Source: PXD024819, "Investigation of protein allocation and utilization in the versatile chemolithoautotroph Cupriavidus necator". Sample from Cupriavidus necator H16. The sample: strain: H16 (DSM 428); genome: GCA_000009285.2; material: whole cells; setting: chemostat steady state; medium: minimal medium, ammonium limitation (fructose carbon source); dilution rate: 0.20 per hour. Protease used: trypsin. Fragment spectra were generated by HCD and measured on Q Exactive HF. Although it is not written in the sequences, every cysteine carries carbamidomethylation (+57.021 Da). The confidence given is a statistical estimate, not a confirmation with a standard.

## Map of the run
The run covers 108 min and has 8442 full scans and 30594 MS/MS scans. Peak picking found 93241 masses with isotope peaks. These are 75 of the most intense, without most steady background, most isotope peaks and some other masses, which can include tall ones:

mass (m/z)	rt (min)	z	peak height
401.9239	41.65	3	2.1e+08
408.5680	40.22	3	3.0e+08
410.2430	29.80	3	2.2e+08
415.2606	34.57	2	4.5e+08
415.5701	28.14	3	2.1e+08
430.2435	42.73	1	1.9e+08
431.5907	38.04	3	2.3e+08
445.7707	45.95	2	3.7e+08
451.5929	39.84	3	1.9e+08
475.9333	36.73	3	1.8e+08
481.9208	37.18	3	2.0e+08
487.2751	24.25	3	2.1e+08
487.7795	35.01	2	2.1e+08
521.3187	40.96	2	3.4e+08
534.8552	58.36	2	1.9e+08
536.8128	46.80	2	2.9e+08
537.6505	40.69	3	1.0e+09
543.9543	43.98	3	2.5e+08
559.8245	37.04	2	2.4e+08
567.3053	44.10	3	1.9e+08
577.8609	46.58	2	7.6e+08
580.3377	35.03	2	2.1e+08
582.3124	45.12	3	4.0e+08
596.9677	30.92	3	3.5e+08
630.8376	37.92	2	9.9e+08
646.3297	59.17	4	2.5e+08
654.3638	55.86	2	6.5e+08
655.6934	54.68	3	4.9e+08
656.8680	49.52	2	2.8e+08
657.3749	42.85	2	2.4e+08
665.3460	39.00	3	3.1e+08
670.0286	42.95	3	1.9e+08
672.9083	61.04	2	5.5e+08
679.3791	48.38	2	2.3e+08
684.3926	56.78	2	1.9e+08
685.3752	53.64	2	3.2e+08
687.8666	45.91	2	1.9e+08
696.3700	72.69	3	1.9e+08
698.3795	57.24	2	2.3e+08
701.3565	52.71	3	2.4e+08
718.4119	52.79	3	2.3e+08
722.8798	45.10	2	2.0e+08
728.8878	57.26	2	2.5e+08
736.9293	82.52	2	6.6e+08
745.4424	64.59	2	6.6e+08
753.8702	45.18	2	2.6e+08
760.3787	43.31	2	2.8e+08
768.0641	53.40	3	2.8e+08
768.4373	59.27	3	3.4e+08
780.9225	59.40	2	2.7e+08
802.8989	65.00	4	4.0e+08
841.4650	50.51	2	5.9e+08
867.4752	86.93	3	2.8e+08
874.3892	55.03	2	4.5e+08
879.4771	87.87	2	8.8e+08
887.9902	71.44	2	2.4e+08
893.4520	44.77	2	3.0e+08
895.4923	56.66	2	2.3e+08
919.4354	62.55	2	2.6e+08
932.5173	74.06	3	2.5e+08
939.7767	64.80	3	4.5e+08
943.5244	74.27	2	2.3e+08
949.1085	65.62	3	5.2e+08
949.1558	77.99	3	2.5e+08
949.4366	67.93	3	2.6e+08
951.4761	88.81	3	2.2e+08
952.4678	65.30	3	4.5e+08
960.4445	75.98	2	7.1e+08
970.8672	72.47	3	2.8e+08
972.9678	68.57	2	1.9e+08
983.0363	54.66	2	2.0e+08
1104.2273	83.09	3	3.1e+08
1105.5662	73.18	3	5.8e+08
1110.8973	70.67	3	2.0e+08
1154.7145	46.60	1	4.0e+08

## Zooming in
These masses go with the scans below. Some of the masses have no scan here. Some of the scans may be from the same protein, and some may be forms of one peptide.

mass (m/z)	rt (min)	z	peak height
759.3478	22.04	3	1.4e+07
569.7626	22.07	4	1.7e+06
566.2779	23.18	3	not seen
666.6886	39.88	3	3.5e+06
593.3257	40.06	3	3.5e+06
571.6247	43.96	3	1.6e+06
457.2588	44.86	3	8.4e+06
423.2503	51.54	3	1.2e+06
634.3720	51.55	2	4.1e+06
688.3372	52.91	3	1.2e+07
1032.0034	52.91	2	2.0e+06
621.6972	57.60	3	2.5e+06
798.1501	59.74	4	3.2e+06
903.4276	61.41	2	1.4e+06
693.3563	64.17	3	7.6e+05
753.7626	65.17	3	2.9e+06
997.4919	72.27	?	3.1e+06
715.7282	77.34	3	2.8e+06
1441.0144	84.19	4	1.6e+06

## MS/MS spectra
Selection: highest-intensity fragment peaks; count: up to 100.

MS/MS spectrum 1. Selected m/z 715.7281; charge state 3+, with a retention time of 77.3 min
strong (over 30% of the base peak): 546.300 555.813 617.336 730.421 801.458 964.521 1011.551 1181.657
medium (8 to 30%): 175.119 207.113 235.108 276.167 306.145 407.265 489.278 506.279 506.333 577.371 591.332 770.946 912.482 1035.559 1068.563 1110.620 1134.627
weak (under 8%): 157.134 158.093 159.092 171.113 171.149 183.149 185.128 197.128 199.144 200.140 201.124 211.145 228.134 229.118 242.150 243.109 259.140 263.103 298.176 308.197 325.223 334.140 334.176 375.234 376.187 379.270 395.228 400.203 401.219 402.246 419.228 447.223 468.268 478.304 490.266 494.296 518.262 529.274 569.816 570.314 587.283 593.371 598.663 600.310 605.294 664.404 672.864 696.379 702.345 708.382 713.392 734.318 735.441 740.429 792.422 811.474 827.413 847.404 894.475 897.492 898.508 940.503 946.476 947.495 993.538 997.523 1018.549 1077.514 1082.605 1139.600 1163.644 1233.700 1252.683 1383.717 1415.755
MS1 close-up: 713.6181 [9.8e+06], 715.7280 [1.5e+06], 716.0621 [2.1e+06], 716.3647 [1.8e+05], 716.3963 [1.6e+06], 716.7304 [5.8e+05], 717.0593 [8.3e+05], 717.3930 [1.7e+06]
Top hit: none found

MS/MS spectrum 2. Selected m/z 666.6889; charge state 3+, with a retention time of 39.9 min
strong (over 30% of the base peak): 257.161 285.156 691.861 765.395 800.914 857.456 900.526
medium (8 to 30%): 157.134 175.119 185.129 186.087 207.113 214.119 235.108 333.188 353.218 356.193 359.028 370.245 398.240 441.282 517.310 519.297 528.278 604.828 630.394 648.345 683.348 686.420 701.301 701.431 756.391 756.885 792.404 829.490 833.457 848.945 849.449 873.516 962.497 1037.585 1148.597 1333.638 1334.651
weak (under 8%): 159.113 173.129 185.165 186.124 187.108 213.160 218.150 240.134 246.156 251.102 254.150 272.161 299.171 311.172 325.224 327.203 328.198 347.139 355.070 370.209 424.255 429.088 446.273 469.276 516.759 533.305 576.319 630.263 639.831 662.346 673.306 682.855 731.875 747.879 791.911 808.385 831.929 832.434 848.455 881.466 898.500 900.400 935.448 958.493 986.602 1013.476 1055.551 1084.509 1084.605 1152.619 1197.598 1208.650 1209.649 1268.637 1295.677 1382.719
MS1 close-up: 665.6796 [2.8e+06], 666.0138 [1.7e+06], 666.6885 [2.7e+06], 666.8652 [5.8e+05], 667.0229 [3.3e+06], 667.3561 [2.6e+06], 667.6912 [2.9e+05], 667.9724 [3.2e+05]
Top hit: AGGVLAFSSGNHAQAIALSAR
Est. probability: 0.99
Other possibilities: none close
Source protein: Threo-3-hydroxy-L-aspartate ammonia-lyase (tdcB, Q0K3S3)
Annotated peaks: {"175.119": "y1", "246.156": "y2", "333.188": "y3", "446.273": "y4", "517.310": "y5", "630.394": "y6", "701.431": "y7", "829.490": "y8", "900.526": "y9", "1037.585": "y10", "519.297": "y10(2+)", "576.319": "y11(2+)", "1208.650": "y12", "604.828": "y12(2+)", "1295.677": "y13", "648.345": "y13(2+)", "1382.719": "y14", "691.861": "y14(2+)", "765.395": "y15(2+)", "800.914": "y16(2+)", "857.456": "y17(2+)", "186.087": "b3", "285.156": "b4", "398.240": "b5", "469.276": "b6", "639.831": "y13-NH3(2+)", "682.855": "y14-H2O(2+)", "683.348": "y14-NH3(2+)", "756.391": "y15-H2O(2+)", "756.885": "y15-NH3(2+)", "791.911": "y16-H2O(2+)", "792.404": "y16-NH3(2+)", "848.455": "y17-H2O(2+)", "848.945": "y17-NH3(2+)", "257.161": "a4", "370.245": "a5", "441.282": "a6", "157.134": "internal LA-CO", "185.129": "internal LA", "185.165": "internal VL-CO", "207.113": "internal FS-CO", "213.160": "internal VL", "214.119": "internal GGV", "235.108": "internal FS", "254.150": "internal ALS-H2O", "272.161": "internal ALS", "327.203": "internal GGVL", "849.449": "y17-NH3(2+) M+1", "1209.649": "y12 M+1"}

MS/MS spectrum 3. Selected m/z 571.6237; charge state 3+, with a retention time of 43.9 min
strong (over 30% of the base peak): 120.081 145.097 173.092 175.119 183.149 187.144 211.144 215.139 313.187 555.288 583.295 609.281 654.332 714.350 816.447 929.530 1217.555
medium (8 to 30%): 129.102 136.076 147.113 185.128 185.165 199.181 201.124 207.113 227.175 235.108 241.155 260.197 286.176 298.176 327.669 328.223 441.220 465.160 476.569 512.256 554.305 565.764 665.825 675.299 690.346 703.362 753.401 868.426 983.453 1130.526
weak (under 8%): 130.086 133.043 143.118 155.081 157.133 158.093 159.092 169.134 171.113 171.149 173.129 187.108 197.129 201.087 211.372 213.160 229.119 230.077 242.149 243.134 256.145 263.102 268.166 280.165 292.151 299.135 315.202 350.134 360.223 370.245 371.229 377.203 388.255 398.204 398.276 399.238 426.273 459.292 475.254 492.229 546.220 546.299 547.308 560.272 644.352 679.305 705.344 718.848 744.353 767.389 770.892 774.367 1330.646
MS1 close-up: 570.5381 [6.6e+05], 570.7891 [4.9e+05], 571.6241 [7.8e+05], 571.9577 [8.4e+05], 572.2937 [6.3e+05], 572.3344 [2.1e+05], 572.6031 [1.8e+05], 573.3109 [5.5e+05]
Top hit: TALPISFDDVAAAHER
Est. probability: 0.99
Other possibilities: none close
Source protein: Threo-3-hydroxy-L-aspartate ammonia-lyase (tdcB, Q0K3S3)
Annotated peaks: {"175.119": "y1", "441.220": "y3", "512.256": "y4", "583.295": "y5", "292.151": "y5(2+)", "654.332": "y6", "327.669": "y6(2+)", "753.401": "y7", "377.203": "y7(2+)", "868.426": "y8", "983.453": "y9", "492.229": "y9(2+)", "1130.526": "y10", "565.764": "y10(2+)", "1217.555": "y11", "609.281": "y11(2+)", "1330.646": "y12", "665.825": "y12(2+)", "714.350": "y13(2+)", "476.569": "y13(3+)", "770.892": "y14(2+)", "173.092": "b2", "286.176": "b3", "158.093": "y1-NH3", "155.081": "b2-H2O", "268.166": "b3-H2O", "145.097": "a2", "143.118": "internal VA-CO", "157.133": "internal AL-CO", "171.113": "internal VA", "173.129": "internal IS-CO", "183.149": "internal LP-CO", "185.128": "internal AL", "201.124": "internal IS", "207.113": "internal SF-CO", "211.144": "internal LP", "235.108": "internal SF", "242.149": "internal VAA", "263.102": "internal FD", "280.165": "internal PIS-H2O", "298.176": "internal PIS", "313.187": "internal VAAA", "350.134": "internal SFD", "465.160": "internal SFDD", "560.272": "internal PISFD", "675.299": "internal PISFDD", "120.081": "imm(F)"}
Likely also present: TILLEVDGGVK/2 at m/z 572.33, with y1 147.113, b2 215.139, b3 328.223, y4 360.223, y5 475.254, y7 703.362, y8 816.447, y9 929.530

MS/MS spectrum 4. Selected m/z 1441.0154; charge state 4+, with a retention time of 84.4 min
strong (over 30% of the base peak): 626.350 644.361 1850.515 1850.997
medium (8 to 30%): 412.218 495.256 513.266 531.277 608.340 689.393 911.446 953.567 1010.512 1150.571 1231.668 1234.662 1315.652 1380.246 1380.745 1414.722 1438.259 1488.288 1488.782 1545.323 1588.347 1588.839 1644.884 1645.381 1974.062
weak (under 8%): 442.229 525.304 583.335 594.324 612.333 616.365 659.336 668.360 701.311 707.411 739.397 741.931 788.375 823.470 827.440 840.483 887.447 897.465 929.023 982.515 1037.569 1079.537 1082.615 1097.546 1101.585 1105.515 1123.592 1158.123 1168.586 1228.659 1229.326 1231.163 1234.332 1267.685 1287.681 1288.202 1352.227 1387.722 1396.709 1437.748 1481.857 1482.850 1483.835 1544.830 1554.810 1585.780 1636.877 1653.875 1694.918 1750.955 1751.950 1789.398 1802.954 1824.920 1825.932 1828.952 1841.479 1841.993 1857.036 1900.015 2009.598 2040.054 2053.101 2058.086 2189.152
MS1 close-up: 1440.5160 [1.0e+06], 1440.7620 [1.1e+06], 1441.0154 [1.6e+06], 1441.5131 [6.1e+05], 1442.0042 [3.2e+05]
Top hit: not identified

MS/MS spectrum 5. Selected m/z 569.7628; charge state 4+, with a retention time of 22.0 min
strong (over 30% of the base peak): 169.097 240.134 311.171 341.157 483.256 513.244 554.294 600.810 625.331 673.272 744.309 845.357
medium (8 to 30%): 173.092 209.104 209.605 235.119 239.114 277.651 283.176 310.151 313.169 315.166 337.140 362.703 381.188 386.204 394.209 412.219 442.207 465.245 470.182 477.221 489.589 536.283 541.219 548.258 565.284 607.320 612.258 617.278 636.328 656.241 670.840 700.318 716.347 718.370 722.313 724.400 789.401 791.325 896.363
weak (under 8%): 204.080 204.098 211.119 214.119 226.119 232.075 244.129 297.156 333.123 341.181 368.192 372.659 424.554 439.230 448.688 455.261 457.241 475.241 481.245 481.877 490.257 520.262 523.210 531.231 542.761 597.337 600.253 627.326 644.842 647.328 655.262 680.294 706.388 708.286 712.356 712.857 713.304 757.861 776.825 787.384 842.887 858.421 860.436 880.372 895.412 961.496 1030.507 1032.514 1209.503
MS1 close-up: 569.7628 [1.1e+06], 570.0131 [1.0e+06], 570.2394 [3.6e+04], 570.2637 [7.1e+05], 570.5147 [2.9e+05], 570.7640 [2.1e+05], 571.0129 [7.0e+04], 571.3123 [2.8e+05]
Top hit: PAAATAAAVPHAGNACTACATHAN
Est. probability: 0.99
Other possibilities: none close
Source protein: 5-methyltetrahydropteroyltriglutamate--homocysteine methyltransferase (metE, Q0K0V6)
Annotated peaks: {"204.098": "y2", "341.157": "y3", "442.207": "y4", "513.244": "y5", "673.272": "y6", "337.140": "y6(2+)", "744.309": "y7", "372.659": "y7(2+)", "845.357": "y8", "776.825": "y15(2+)", "169.097": "b2", "240.134": "b3", "311.171": "b4", "412.219": "b5", "483.256": "b6", "554.294": "b7", "625.331": "b8", "724.400": "b9", "600.810": "b14(2+)", "636.328": "b15(2+)", "716.347": "b16(2+)", "655.262": "y6-H2O", "656.241": "y6-NH3", "394.209": "b5-H2O", "465.245": "b6-H2O", "536.283": "b7-H2O", "607.320": "b8-H2O", "706.388": "b9-H2O", "627.326": "b15-H2O(2+)", "757.861": "b17-H2O(2+)", "283.176": "a4", "455.261": "a6", "597.337": "a8", "173.092": "internal AT", "204.080": "internal AC-CO", "209.104": "internal HA", "211.119": "internal TH-CO", "214.119": "internal AAA", "226.119": "internal AAT-H2O", "232.075": "internal AC", "235.119": "internal PH", "239.114": "internal TH", "244.129": "internal AAT", "310.151": "internal ATH", "315.166": "internal AAAT", "333.123": "internal ACT", "381.188": "internal ATHA", "470.182": "internal CATH", "477.221": "internal PHAGN", "548.258": "internal PHAGNA"}

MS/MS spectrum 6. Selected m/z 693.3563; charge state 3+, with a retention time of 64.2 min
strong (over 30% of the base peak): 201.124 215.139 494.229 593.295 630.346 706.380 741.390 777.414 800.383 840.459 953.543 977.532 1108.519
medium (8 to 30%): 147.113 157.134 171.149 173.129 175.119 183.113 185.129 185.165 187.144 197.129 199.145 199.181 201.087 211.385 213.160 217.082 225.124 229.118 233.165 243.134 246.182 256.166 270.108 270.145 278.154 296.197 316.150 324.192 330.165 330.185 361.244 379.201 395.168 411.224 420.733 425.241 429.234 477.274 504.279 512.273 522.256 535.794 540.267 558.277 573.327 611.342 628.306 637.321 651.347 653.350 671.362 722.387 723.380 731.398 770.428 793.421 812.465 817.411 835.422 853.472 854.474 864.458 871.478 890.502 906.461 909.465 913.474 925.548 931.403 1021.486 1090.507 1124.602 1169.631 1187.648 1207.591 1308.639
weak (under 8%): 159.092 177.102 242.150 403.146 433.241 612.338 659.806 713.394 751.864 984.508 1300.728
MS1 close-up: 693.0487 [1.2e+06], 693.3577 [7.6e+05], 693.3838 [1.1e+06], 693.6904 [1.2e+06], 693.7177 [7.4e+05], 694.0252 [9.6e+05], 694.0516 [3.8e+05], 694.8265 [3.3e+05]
Top hit: ELVTDIVTVSDAELVDTMK
Est. probability: 0.99
Other possibilities: none close
Source protein: Threo-3-hydroxy-L-aspartate ammonia-lyase (tdcB, Q0K3S3)
Annotated peaks: {"147.113": "y1", "278.154": "y2", "379.201": "y3", "494.229": "y4", "593.295": "y5", "706.380": "y6", "835.422": "y7", "906.461": "y8", "1021.486": "y9", "1108.519": "y10", "1207.591": "y11", "1308.639": "y12", "243.134": "b2", "558.277": "b5", "671.362": "b6", "770.428": "b7", "871.478": "b8", "817.411": "y7-H2O", "1090.507": "y10-H2O", "909.465": "y17-H2O(2+)", "225.124": "b2-H2O", "324.192": "b3-H2O", "425.241": "b4-H2O", "540.267": "b5-H2O", "653.350": "b6-H2O", "853.472": "b8-H2O", "215.139": "a2", "316.150": "internal VTD", "330.165": "internal TDI", "403.146": "internal SDAE", "429.234": "internal LVTD", "854.474": "b8-H2O M+1"}
Likely also present: VARDEGLVLFSLFGPDTLK/3 at m/z 693.05, with y3 361.244, y5 573.327, b6 628.306, y6 630.346, b7 741.390, y7 777.414, b8 840.459, y8 890.502, b9 953.543, y9 977.532, y10 1124.602, b11 1187.648, b12 1300.728

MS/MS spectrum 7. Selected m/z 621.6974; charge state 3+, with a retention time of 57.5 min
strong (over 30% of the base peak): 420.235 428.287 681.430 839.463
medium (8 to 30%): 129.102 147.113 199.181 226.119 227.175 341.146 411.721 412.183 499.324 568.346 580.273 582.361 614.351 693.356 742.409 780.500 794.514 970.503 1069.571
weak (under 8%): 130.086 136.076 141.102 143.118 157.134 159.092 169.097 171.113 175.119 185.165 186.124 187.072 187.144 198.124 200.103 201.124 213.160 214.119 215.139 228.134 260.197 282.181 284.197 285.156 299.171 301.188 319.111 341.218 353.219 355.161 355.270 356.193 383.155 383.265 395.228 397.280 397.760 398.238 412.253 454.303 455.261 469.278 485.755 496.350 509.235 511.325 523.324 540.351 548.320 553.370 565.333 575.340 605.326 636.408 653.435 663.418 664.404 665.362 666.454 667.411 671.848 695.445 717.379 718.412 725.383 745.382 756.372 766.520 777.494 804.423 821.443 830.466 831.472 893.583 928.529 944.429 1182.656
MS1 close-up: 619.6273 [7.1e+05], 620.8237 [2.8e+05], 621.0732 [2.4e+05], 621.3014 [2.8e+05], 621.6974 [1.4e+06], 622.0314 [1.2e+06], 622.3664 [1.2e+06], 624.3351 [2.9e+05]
Top hit: LLGVQAVIVMPQDAPAIK
Est. probability: 0.99
Other possibilities: none close
Source protein: Threo-3-hydroxy-L-aspartate ammonia-lyase (tdcB, Q0K3S3)
Annotated peaks: {"147.113": "y1", "260.197": "y2", "428.287": "y4", "499.324": "y5", "614.351": "y6", "742.409": "y7", "839.463": "y8", "420.235": "y8(2+)", "970.503": "y9", "485.755": "y9(2+)", "1069.571": "y10", "1182.656": "y11", "227.175": "b2", "284.197": "b3", "383.265": "b4", "511.325": "b5", "582.361": "b6", "681.430": "b7", "794.514": "b8", "893.583": "b9", "129.102": "y1-H2O", "130.086": "y1-NH3", "725.383": "y7-NH3", "411.721": "y8-NH3(2+)", "565.333": "b6-NH3", "663.418": "b7-H2O", "664.404": "b7-NH3", "777.494": "b8-NH3", "199.181": "a2", "355.270": "a4", "653.435": "a7", "766.520": "a8", "141.102": "internal AP-CO", "143.118": "internal LG-CO", "169.097": "internal AP", "171.113": "internal LG", "185.165": "internal VI-CO", "187.072": "internal DA", "198.124": "internal PQ-CO", "200.103": "internal QA", "213.160": "internal VI", "226.119": "internal PQ", "228.134": "internal VQ", "282.181": "internal PAI", "285.156": "internal GVQ", "299.171": "internal VQA", "341.146": "internal PQD", "353.219": "internal APAI", "355.161": "internal DAPA", "356.193": "internal GVQA", "398.238": "internal LGVQ", "412.183": "internal PQDA", "412.253": "internal QAVI", "509.235": "internal PQDAP", "580.273": "internal PQDAPA"}

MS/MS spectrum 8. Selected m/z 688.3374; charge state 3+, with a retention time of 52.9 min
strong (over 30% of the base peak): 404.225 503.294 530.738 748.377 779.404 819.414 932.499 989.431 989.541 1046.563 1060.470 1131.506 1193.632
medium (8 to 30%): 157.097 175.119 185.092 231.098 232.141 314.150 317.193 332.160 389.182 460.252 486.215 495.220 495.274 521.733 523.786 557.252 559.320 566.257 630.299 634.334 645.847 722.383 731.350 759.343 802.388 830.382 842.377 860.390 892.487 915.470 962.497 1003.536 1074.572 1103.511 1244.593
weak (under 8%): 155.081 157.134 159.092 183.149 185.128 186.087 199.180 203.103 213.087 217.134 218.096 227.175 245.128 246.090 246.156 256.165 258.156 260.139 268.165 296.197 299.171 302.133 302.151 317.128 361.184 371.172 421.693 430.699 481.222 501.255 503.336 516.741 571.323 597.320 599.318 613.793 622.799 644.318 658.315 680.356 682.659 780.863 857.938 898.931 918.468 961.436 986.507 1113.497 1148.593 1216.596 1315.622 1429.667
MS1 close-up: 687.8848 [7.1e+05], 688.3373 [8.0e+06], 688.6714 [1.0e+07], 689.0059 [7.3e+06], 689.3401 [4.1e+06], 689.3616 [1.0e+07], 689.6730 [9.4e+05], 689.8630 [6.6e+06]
Top hit: TRGWEETEAALANMVSAAR
Est. probability: 0.99
Other possibilities: none close
Source protein: 5-methyltetrahydropteroyltriglutamate--homocysteine methyltransferase (metE, Q0K0V6)
Annotated peaks: {"175.119": "y1", "246.156": "y2", "317.193": "y3", "404.225": "y4", "503.294": "y5", "634.334": "y6", "748.377": "y7", "819.414": "y8", "932.499": "y9", "1003.536": "y10", "1074.572": "y11", "258.156": "b2", "501.255": "b4", "630.299": "b5", "759.343": "b6", "860.390": "b7", "430.699": "b7(2+)", "989.431": "b8", "495.220": "b8(2+)", "1060.470": "b9", "530.738": "b9(2+)", "1131.506": "b10", "566.257": "b10(2+)", "1244.593": "b11", "622.799": "b11(2+)", "1315.622": "b12", "658.315": "b12(2+)", "1429.667": "b13", "780.863": "b14(2+)", "731.350": "y7-NH3", "802.388": "y8-NH3", "915.470": "y9-NH3", "986.507": "y10-NH3", "644.318": "y13-NH3(2+)", "371.172": "b6-H2O(2+)", "842.377": "b7-H2O", "421.693": "b7-H2O(2+)", "486.215": "b8-H2O(2+)", "521.733": "b9-H2O(2+)", "1113.497": "b10-H2O", "557.252": "b10-H2O(2+)", "613.793": "b11-H2O(2+)", "961.436": "a8", "1103.511": "a10", "1216.596": "a11", "682.659": "parent-NH3(3+)", "157.134": "internal AL-CO", "185.128": "internal AL", "186.087": "internal AN", "203.103": "internal ET-CO", "213.087": "internal ET-H2O", "218.096": "internal NM-CO", "231.098": "internal ET", "246.090": "internal NM", "256.165": "internal AAL", "299.171": "internal LAN", "302.133": "internal TEA", "317.128": "internal ANM", "159.092": "imm(W)"}

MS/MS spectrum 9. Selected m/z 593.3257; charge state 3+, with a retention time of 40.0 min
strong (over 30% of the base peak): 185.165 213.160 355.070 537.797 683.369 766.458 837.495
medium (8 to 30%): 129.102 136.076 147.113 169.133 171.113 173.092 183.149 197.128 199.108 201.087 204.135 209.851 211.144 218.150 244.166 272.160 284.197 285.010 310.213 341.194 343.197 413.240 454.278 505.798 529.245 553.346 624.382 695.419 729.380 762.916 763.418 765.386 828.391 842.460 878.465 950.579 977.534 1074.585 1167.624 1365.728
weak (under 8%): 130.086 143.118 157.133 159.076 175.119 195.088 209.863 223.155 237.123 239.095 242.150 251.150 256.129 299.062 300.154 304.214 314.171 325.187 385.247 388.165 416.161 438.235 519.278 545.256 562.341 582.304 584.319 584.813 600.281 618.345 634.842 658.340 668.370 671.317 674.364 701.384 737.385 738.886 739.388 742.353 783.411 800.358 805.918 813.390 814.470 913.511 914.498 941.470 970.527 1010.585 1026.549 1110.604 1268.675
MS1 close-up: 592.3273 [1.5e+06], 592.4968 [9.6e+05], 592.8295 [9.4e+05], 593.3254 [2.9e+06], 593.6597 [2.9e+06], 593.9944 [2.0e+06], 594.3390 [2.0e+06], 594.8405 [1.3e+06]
Top hit: IVAEPTGCLAAAAVLHGK
Est. probability: 0.99
Other possibilities: none close
Source protein: Threo-3-hydroxy-L-aspartate ammonia-lyase (tdcB, Q0K3S3)
Annotated peaks: {"147.113": "y1", "204.135": "y2", "341.194": "y3", "454.278": "y4", "553.346": "y5", "624.382": "y6", "695.419": "y7", "766.458": "y8", "837.495": "y9", "950.579": "y10", "1110.604": "y11", "1167.624": "y12", "584.319": "y12(2+)", "1268.675": "y13", "634.842": "y13(2+)", "1365.728": "y14", "683.369": "y14(2+)", "783.411": "y16(2+)", "213.160": "b2", "284.197": "b3", "413.240": "b4", "828.391": "b8", "941.470": "b9", "129.102": "y1-H2O", "130.086": "y1-NH3", "674.364": "y14-H2O(2+)", "738.886": "y15-H2O(2+)", "185.165": "a2", "385.247": "a4", "143.118": "internal VA-CO", "159.076": "internal TG", "171.113": "internal VA", "173.092": "internal AE-CO", "195.088": "internal HG", "199.108": "internal PT", "201.087": "internal AE", "223.155": "internal LH-CO", "242.150": "internal AAV", "251.150": "internal LH", "256.129": "internal PTG", "300.154": "internal VAE", "416.161": "internal PTGC", "529.245": "internal PTGCL", "600.281": "internal PTGCLA", "739.388": "y15-H2O(2+) M+1"}

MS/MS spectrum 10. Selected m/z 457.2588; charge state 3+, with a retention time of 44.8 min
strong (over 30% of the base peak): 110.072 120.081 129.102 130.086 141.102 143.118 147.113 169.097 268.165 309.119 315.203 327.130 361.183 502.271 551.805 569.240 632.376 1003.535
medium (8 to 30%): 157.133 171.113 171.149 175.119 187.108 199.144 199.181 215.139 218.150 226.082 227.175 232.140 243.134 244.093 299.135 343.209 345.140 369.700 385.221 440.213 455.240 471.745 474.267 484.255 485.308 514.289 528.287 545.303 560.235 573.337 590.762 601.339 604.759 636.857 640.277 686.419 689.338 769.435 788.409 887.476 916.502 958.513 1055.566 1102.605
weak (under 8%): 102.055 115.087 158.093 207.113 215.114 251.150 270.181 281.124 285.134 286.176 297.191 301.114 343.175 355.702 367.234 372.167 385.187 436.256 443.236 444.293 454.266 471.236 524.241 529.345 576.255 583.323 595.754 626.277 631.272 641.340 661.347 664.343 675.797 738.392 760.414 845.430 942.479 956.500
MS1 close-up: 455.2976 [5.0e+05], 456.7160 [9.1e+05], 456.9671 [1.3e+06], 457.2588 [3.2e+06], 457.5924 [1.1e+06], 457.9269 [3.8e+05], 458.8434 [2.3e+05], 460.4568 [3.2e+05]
Top hit: PAVVSFHFGLPAK
Est. probability: 0.99
Other possibilities: none close
Source protein: Nitronate monooxygenase (H16_B1763, Q0K0C9)
Annotated peaks: {"147.113": "y1", "218.150": "y2", "315.203": "y3", "485.308": "y5", "632.376": "y6", "769.435": "y7", "385.221": "y7(2+)", "916.502": "y8", "1003.535": "y9", "502.271": "y9(2+)", "1102.605": "y10", "551.805": "y10(2+)", "636.857": "y12(2+)", "169.097": "b2", "268.165": "b3", "367.234": "b4", "454.266": "b5", "601.339": "b6", "738.392": "b7", "369.700": "b7(2+)", "443.236": "b8(2+)", "942.479": "b9", "471.745": "b9(2+)", "1055.566": "b10", "528.287": "b10(2+)", "129.102": "y1-H2O", "130.086": "y1-NH3", "297.191": "y3-H2O", "436.256": "b5-H2O", "583.323": "b6-H2O", "141.102": "a2", "573.337": "a6", "143.118": "internal AV-CO", "171.113": "internal AV", "171.149": "internal VV-CO", "187.108": "internal VS", "199.144": "internal VV", "270.181": "internal AVV", "285.134": "internal FH", "286.176": "internal VVS", "372.167": "internal SFH", "455.240": "internal HFGL", "471.236": "internal VSFH", "110.072": "imm(H)", "120.081": "imm(F)"}

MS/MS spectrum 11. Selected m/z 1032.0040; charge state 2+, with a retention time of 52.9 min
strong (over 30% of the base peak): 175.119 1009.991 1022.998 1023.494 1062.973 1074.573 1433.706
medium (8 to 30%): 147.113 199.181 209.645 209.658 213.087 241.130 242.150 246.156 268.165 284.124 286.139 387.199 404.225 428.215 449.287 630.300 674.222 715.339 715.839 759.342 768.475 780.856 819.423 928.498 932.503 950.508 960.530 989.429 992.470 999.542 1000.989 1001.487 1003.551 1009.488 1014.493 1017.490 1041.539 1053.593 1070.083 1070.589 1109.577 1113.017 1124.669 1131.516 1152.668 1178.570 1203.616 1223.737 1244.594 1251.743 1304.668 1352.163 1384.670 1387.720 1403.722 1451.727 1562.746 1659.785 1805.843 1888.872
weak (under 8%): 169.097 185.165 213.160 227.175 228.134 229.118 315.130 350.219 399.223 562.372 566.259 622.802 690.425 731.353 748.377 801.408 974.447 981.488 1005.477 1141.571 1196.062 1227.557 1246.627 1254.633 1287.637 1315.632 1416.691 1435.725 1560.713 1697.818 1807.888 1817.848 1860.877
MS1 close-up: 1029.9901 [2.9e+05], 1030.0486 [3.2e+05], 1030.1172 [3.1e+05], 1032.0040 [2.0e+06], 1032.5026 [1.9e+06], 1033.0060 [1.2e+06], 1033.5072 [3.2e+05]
The same neutral mass as scan 8, in a different charge state and at about the same time. Recurring here: that scan's b14(2+), y1, y2, y4, y7, y8, y9 and y11.
Top hit: TRGWEETEAALANMVSAAR
Est. probability: 0.99
Other possibilities: none close
Source protein: 5-methyltetrahydropteroyltriglutamate--homocysteine methyltransferase (metE, Q0K0V6)
Annotated peaks: {"175.119": "y1", "246.156": "y2", "404.225": "y4", "748.377": "y7", "819.423": "y8", "932.503": "y9", "1074.573": "y11", "1203.616": "y12", "1304.668": "y13", "1433.706": "y14", "1562.746": "y15", "1805.843": "y17", "981.488": "y18(2+)", "630.300": "b5", "759.342": "b6", "989.429": "b8", "1131.516": "b10", "566.259": "b10(2+)", "1244.594": "b11", "622.802": "b11(2+)", "1315.632": "b12", "715.339": "b13(2+)", "1560.713": "b14", "780.856": "b14(2+)", "1659.785": "b15", "1817.848": "b17", "1888.872": "b18", "387.199": "y4-NH3", "731.353": "y7-NH3", "801.408": "y8-H2O", "1287.637": "y13-NH3", "1416.691": "y14-NH3", "241.130": "b2-NH3", "1227.557": "b11-NH3", "1022.998": "parent-H2O(2+)", "1023.494": "parent-NH3(2+)", "715.839": "b13(2+) M+1"}

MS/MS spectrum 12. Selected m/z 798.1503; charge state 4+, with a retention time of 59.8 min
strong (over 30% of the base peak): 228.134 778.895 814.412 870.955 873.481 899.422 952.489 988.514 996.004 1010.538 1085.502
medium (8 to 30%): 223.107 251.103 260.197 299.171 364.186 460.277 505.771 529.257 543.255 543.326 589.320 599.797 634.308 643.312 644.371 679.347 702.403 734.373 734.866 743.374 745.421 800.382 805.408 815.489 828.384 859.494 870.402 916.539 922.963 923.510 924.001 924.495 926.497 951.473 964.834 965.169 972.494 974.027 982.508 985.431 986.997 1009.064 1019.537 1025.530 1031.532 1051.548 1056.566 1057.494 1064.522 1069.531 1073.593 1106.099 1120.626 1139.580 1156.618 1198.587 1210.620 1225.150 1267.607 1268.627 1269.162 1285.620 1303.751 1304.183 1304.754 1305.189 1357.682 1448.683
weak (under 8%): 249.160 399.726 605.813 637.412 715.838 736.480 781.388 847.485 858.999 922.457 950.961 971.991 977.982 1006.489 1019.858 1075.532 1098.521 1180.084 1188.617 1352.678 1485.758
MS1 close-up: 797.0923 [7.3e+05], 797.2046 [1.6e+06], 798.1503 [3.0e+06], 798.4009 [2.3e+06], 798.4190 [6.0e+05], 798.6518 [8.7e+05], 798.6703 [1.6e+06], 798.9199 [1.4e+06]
Top hit: ADEVREQAWLSYLAAQFAEHGATTPASLR with an M+1 precursor
Est. probability: 0.99
Other possibilities: none close
Source protein: Nitronate monooxygenase (H16_B1763, Q0K0C9)
Annotated peaks: {"543.326": "y5", "644.371": "y6", "745.421": "y7", "873.481": "y9", "1010.538": "y10", "505.771": "y10(2+)", "1139.580": "y11", "1210.620": "y12", "605.813": "y12(2+)", "1357.682": "y13", "679.347": "y13(2+)", "1485.758": "y14", "743.374": "y14(2+)", "778.895": "y15(2+)", "814.412": "y16(2+)", "870.955": "y17(2+)", "952.489": "y18(2+)", "996.004": "y19(2+)", "828.384": "b7", "899.422": "b8", "1085.502": "b9", "543.255": "b9(2+)", "1198.587": "b10", "599.797": "b10(2+)", "1285.620": "b11", "643.312": "b11(2+)", "1448.683": "b12", "781.388": "b13(2+)", "399.726": "y8-H2O(2+)", "734.373": "y14-H2O(2+)", "734.866": "y14-NH3(2+)", "805.408": "y16-H2O(2+)", "986.997": "y19-H2O(2+)", "1267.607": "b11-H2O", "634.308": "b11-H2O(2+)", "715.838": "b12-H2O(2+)", "223.107": "internal SY-CO", "251.103": "internal SY", "364.186": "internal LSY"}

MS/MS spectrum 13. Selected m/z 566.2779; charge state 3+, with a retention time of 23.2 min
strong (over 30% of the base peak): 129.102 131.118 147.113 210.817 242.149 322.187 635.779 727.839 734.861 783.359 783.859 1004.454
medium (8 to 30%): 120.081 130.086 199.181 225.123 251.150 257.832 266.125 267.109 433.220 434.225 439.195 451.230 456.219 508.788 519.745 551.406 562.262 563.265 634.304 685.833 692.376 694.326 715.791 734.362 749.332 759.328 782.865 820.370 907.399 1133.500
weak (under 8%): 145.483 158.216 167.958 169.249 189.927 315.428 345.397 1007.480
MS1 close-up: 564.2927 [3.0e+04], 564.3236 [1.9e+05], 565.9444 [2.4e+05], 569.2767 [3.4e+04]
Top hit: LQALHEPSADAEESAK with an M+1 precursor
Est. probability: 0.99
Other possibilities: none close
Source protein: Bifunctional glutamine synthetase adenylyltransferase/adenylyl-removing enzyme (glnE, A0AAE5ZF53)
Annotated peaks: {"147.113": "y1", "434.225": "y4", "563.265": "y5", "634.304": "y6", "749.332": "y7", "820.370": "y8", "907.399": "y9", "1004.454": "y10", "1133.500": "y11", "635.779": "y12(2+)", "727.839": "y14(2+)", "242.149": "b2", "692.376": "b6", "129.102": "y1-H2O", "130.086": "y1-NH3", "782.865": "y15-H2O(2+)", "783.359": "y15-NH3(2+)", "225.123": "b2-NH3", "251.150": "internal LH", "267.109": "internal HE", "322.187": "internal ALH", "451.230": "internal ALHE", "783.859": "y15-NH3(2+) M+1"}

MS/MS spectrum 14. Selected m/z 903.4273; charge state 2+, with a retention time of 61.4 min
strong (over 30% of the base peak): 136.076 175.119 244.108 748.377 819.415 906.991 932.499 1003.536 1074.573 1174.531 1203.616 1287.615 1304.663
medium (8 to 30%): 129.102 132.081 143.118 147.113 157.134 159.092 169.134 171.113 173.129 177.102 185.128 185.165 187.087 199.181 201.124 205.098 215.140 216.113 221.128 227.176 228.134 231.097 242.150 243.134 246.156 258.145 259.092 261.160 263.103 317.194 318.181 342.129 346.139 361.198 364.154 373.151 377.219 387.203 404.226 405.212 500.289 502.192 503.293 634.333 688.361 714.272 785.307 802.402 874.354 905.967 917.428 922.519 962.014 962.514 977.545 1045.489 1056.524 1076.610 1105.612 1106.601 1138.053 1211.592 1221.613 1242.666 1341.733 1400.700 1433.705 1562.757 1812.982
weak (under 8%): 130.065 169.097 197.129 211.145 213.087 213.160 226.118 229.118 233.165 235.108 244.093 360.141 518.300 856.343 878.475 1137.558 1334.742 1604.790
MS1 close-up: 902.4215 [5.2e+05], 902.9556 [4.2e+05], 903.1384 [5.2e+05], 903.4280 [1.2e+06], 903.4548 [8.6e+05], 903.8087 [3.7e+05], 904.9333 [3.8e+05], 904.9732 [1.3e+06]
Compared with scan 8, the neutral mass is about 257.15 Da lighter. Recurring here: scan 8's y4, y5, y6, y7, y8, y9, y10 and y11. Moved by the same mass: scan 8's b4 to 244.108 (b2 here), b5 to 373.151 (b3 here), b6 to 502.192 (b4 here), b10 to 874.354 (b8 here).
Top hit: GWEETEAALANMVSAAR
Est. probability: 0.99
Other possibilities: none close
Source protein: 5-methyltetrahydropteroyltriglutamate--homocysteine methyltransferase (metE, Q0K0V6)
Annotated peaks: {"175.119": "y1", "246.156": "y2", "317.194": "y3", "404.226": "y4", "503.293": "y5", "634.333": "y6", "748.377": "y7", "819.415": "y8", "932.499": "y9", "1003.536": "y10", "1074.573": "y11", "1203.616": "y12", "1304.663": "y13", "1433.705": "y14", "1562.757": "y15", "244.108": "b2", "373.151": "b3", "502.192": "b4", "874.354": "b8", "387.203": "y4-NH3", "714.272": "b6-H2O", "785.307": "b7-H2O", "856.343": "b8-H2O", "216.113": "a2", "157.134": "internal AL-CO", "185.128": "internal AL", "213.087": "internal ET-H2O", "231.097": "internal ET", "258.145": "internal VSA", "259.092": "internal EE", "342.129": "internal EET-H2O", "360.141": "internal EET", "159.092": "imm(W)"}

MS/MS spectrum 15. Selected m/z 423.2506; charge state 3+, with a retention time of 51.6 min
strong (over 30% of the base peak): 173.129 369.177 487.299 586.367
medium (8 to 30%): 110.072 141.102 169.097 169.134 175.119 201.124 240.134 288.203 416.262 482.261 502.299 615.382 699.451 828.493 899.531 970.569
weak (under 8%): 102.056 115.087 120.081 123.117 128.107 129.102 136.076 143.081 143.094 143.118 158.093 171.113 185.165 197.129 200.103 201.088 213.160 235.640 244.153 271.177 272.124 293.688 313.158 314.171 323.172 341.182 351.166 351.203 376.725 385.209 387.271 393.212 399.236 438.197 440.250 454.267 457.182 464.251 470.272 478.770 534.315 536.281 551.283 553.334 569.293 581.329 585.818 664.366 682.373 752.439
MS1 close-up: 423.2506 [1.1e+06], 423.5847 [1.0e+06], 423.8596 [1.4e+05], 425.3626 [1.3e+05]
Top hit: SLPAAELVAQLR
Est. probability: 0.99
Other possibilities: none close
Source protein: Nitronate monooxygenase (H16_B1763, Q0K0C9)
Annotated peaks: {"175.119": "y1", "288.203": "y2", "416.262": "y3", "487.299": "y4", "244.153": "y4(2+)", "586.367": "y5", "293.688": "y5(2+)", "699.451": "y6", "828.493": "y7", "899.531": "y8", "970.569": "y9", "534.315": "y10(2+)", "201.124": "b2", "440.250": "b5", "569.293": "b6", "682.373": "b7", "158.093": "y1-NH3", "271.177": "y2-NH3", "399.236": "y3-NH3", "470.272": "y4-NH3", "235.640": "y4-NH3(2+)", "351.203": "b4-H2O", "551.283": "b6-H2O", "664.366": "b7-H2O", "173.129": "a2", "115.087": "internal AA-CO", "141.102": "internal PA-CO", "143.081": "internal AA", "143.118": "internal VA-CO", "169.097": "internal PA", "171.113": "internal VA", "185.165": "internal LV-CO", "200.103": "internal AQ", "201.088": "internal AE", "213.160": "internal LV", "240.134": "internal PAA", "272.124": "internal AAE", "314.171": "internal AEL", "369.177": "internal PAAE", "385.209": "internal AAEL", "482.261": "internal PAAEL", "581.329": "internal PAAELV", "102.056": "imm(E)"}

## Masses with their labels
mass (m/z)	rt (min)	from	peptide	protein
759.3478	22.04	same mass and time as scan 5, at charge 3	PAAATAAAVPHAGNACTACATHAN	metE
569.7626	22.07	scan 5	PAAATAAAVPHAGNACTACATHAN	metE
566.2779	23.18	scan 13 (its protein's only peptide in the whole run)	LQALHEPSADAEESAK with an M+1 precursor	glnE (rests on one peptide)
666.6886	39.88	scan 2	AGGVLAFSSGNHAQAIALSAR	tdcB
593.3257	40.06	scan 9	IVAEPTGCLAAAAVLHGK	tdcB
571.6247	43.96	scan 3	TALPISFDDVAAAHER	tdcB
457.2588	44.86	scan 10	PAVVSFHFGLPAK	Nitronate monooxygenase (Q0K0C9)
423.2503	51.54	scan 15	SLPAAELVAQLR	Nitronate monooxygenase (Q0K0C9)
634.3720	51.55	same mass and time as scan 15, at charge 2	SLPAAELVAQLR	Nitronate monooxygenase (Q0K0C9)
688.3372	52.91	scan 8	TRGWEETEAALANMVSAAR	metE
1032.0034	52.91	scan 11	TRGWEETEAALANMVSAAR	metE
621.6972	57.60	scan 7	LLGVQAVIVMPQDAPAIK	tdcB
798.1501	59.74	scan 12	ADEVREQAWLSYLAAQFAEHGATTPASLR with an M+1 precursor	Nitronate monooxygenase (Q0K0C9)
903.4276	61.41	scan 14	GWEETEAALANMVSAAR	metE
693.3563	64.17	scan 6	ELVTDIVTVSDAELVDTMK	tdcB
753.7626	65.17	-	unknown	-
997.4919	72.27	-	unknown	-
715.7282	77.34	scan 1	unknown	-
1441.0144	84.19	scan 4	unknown	-

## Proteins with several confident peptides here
- Scans 2, 3, 6, 7 and 9: 5 peptides of Threo-3-hydroxy-L-aspartate ammonia-lyase (tdcB, Q0K3S3). These scans cover residues 2-17, 72-110, 250-268 and 276-293 of its 321 residues.
- Scans 5, 8, 11 and 14: 3 peptides of 5-methyltetrahydropteroyltriglutamate--homocysteine methyltransferase (metE, Q0K0V6). These scans cover residues 731-749 and 769-792 of its 792 residues.
- Scans 10, 12 and 15: 3 peptides of Nitronate monooxygenase (H16_B1763, Q0K0C9). These scans cover residues 86-114, 135-147 and 343-354 of its 374 residues.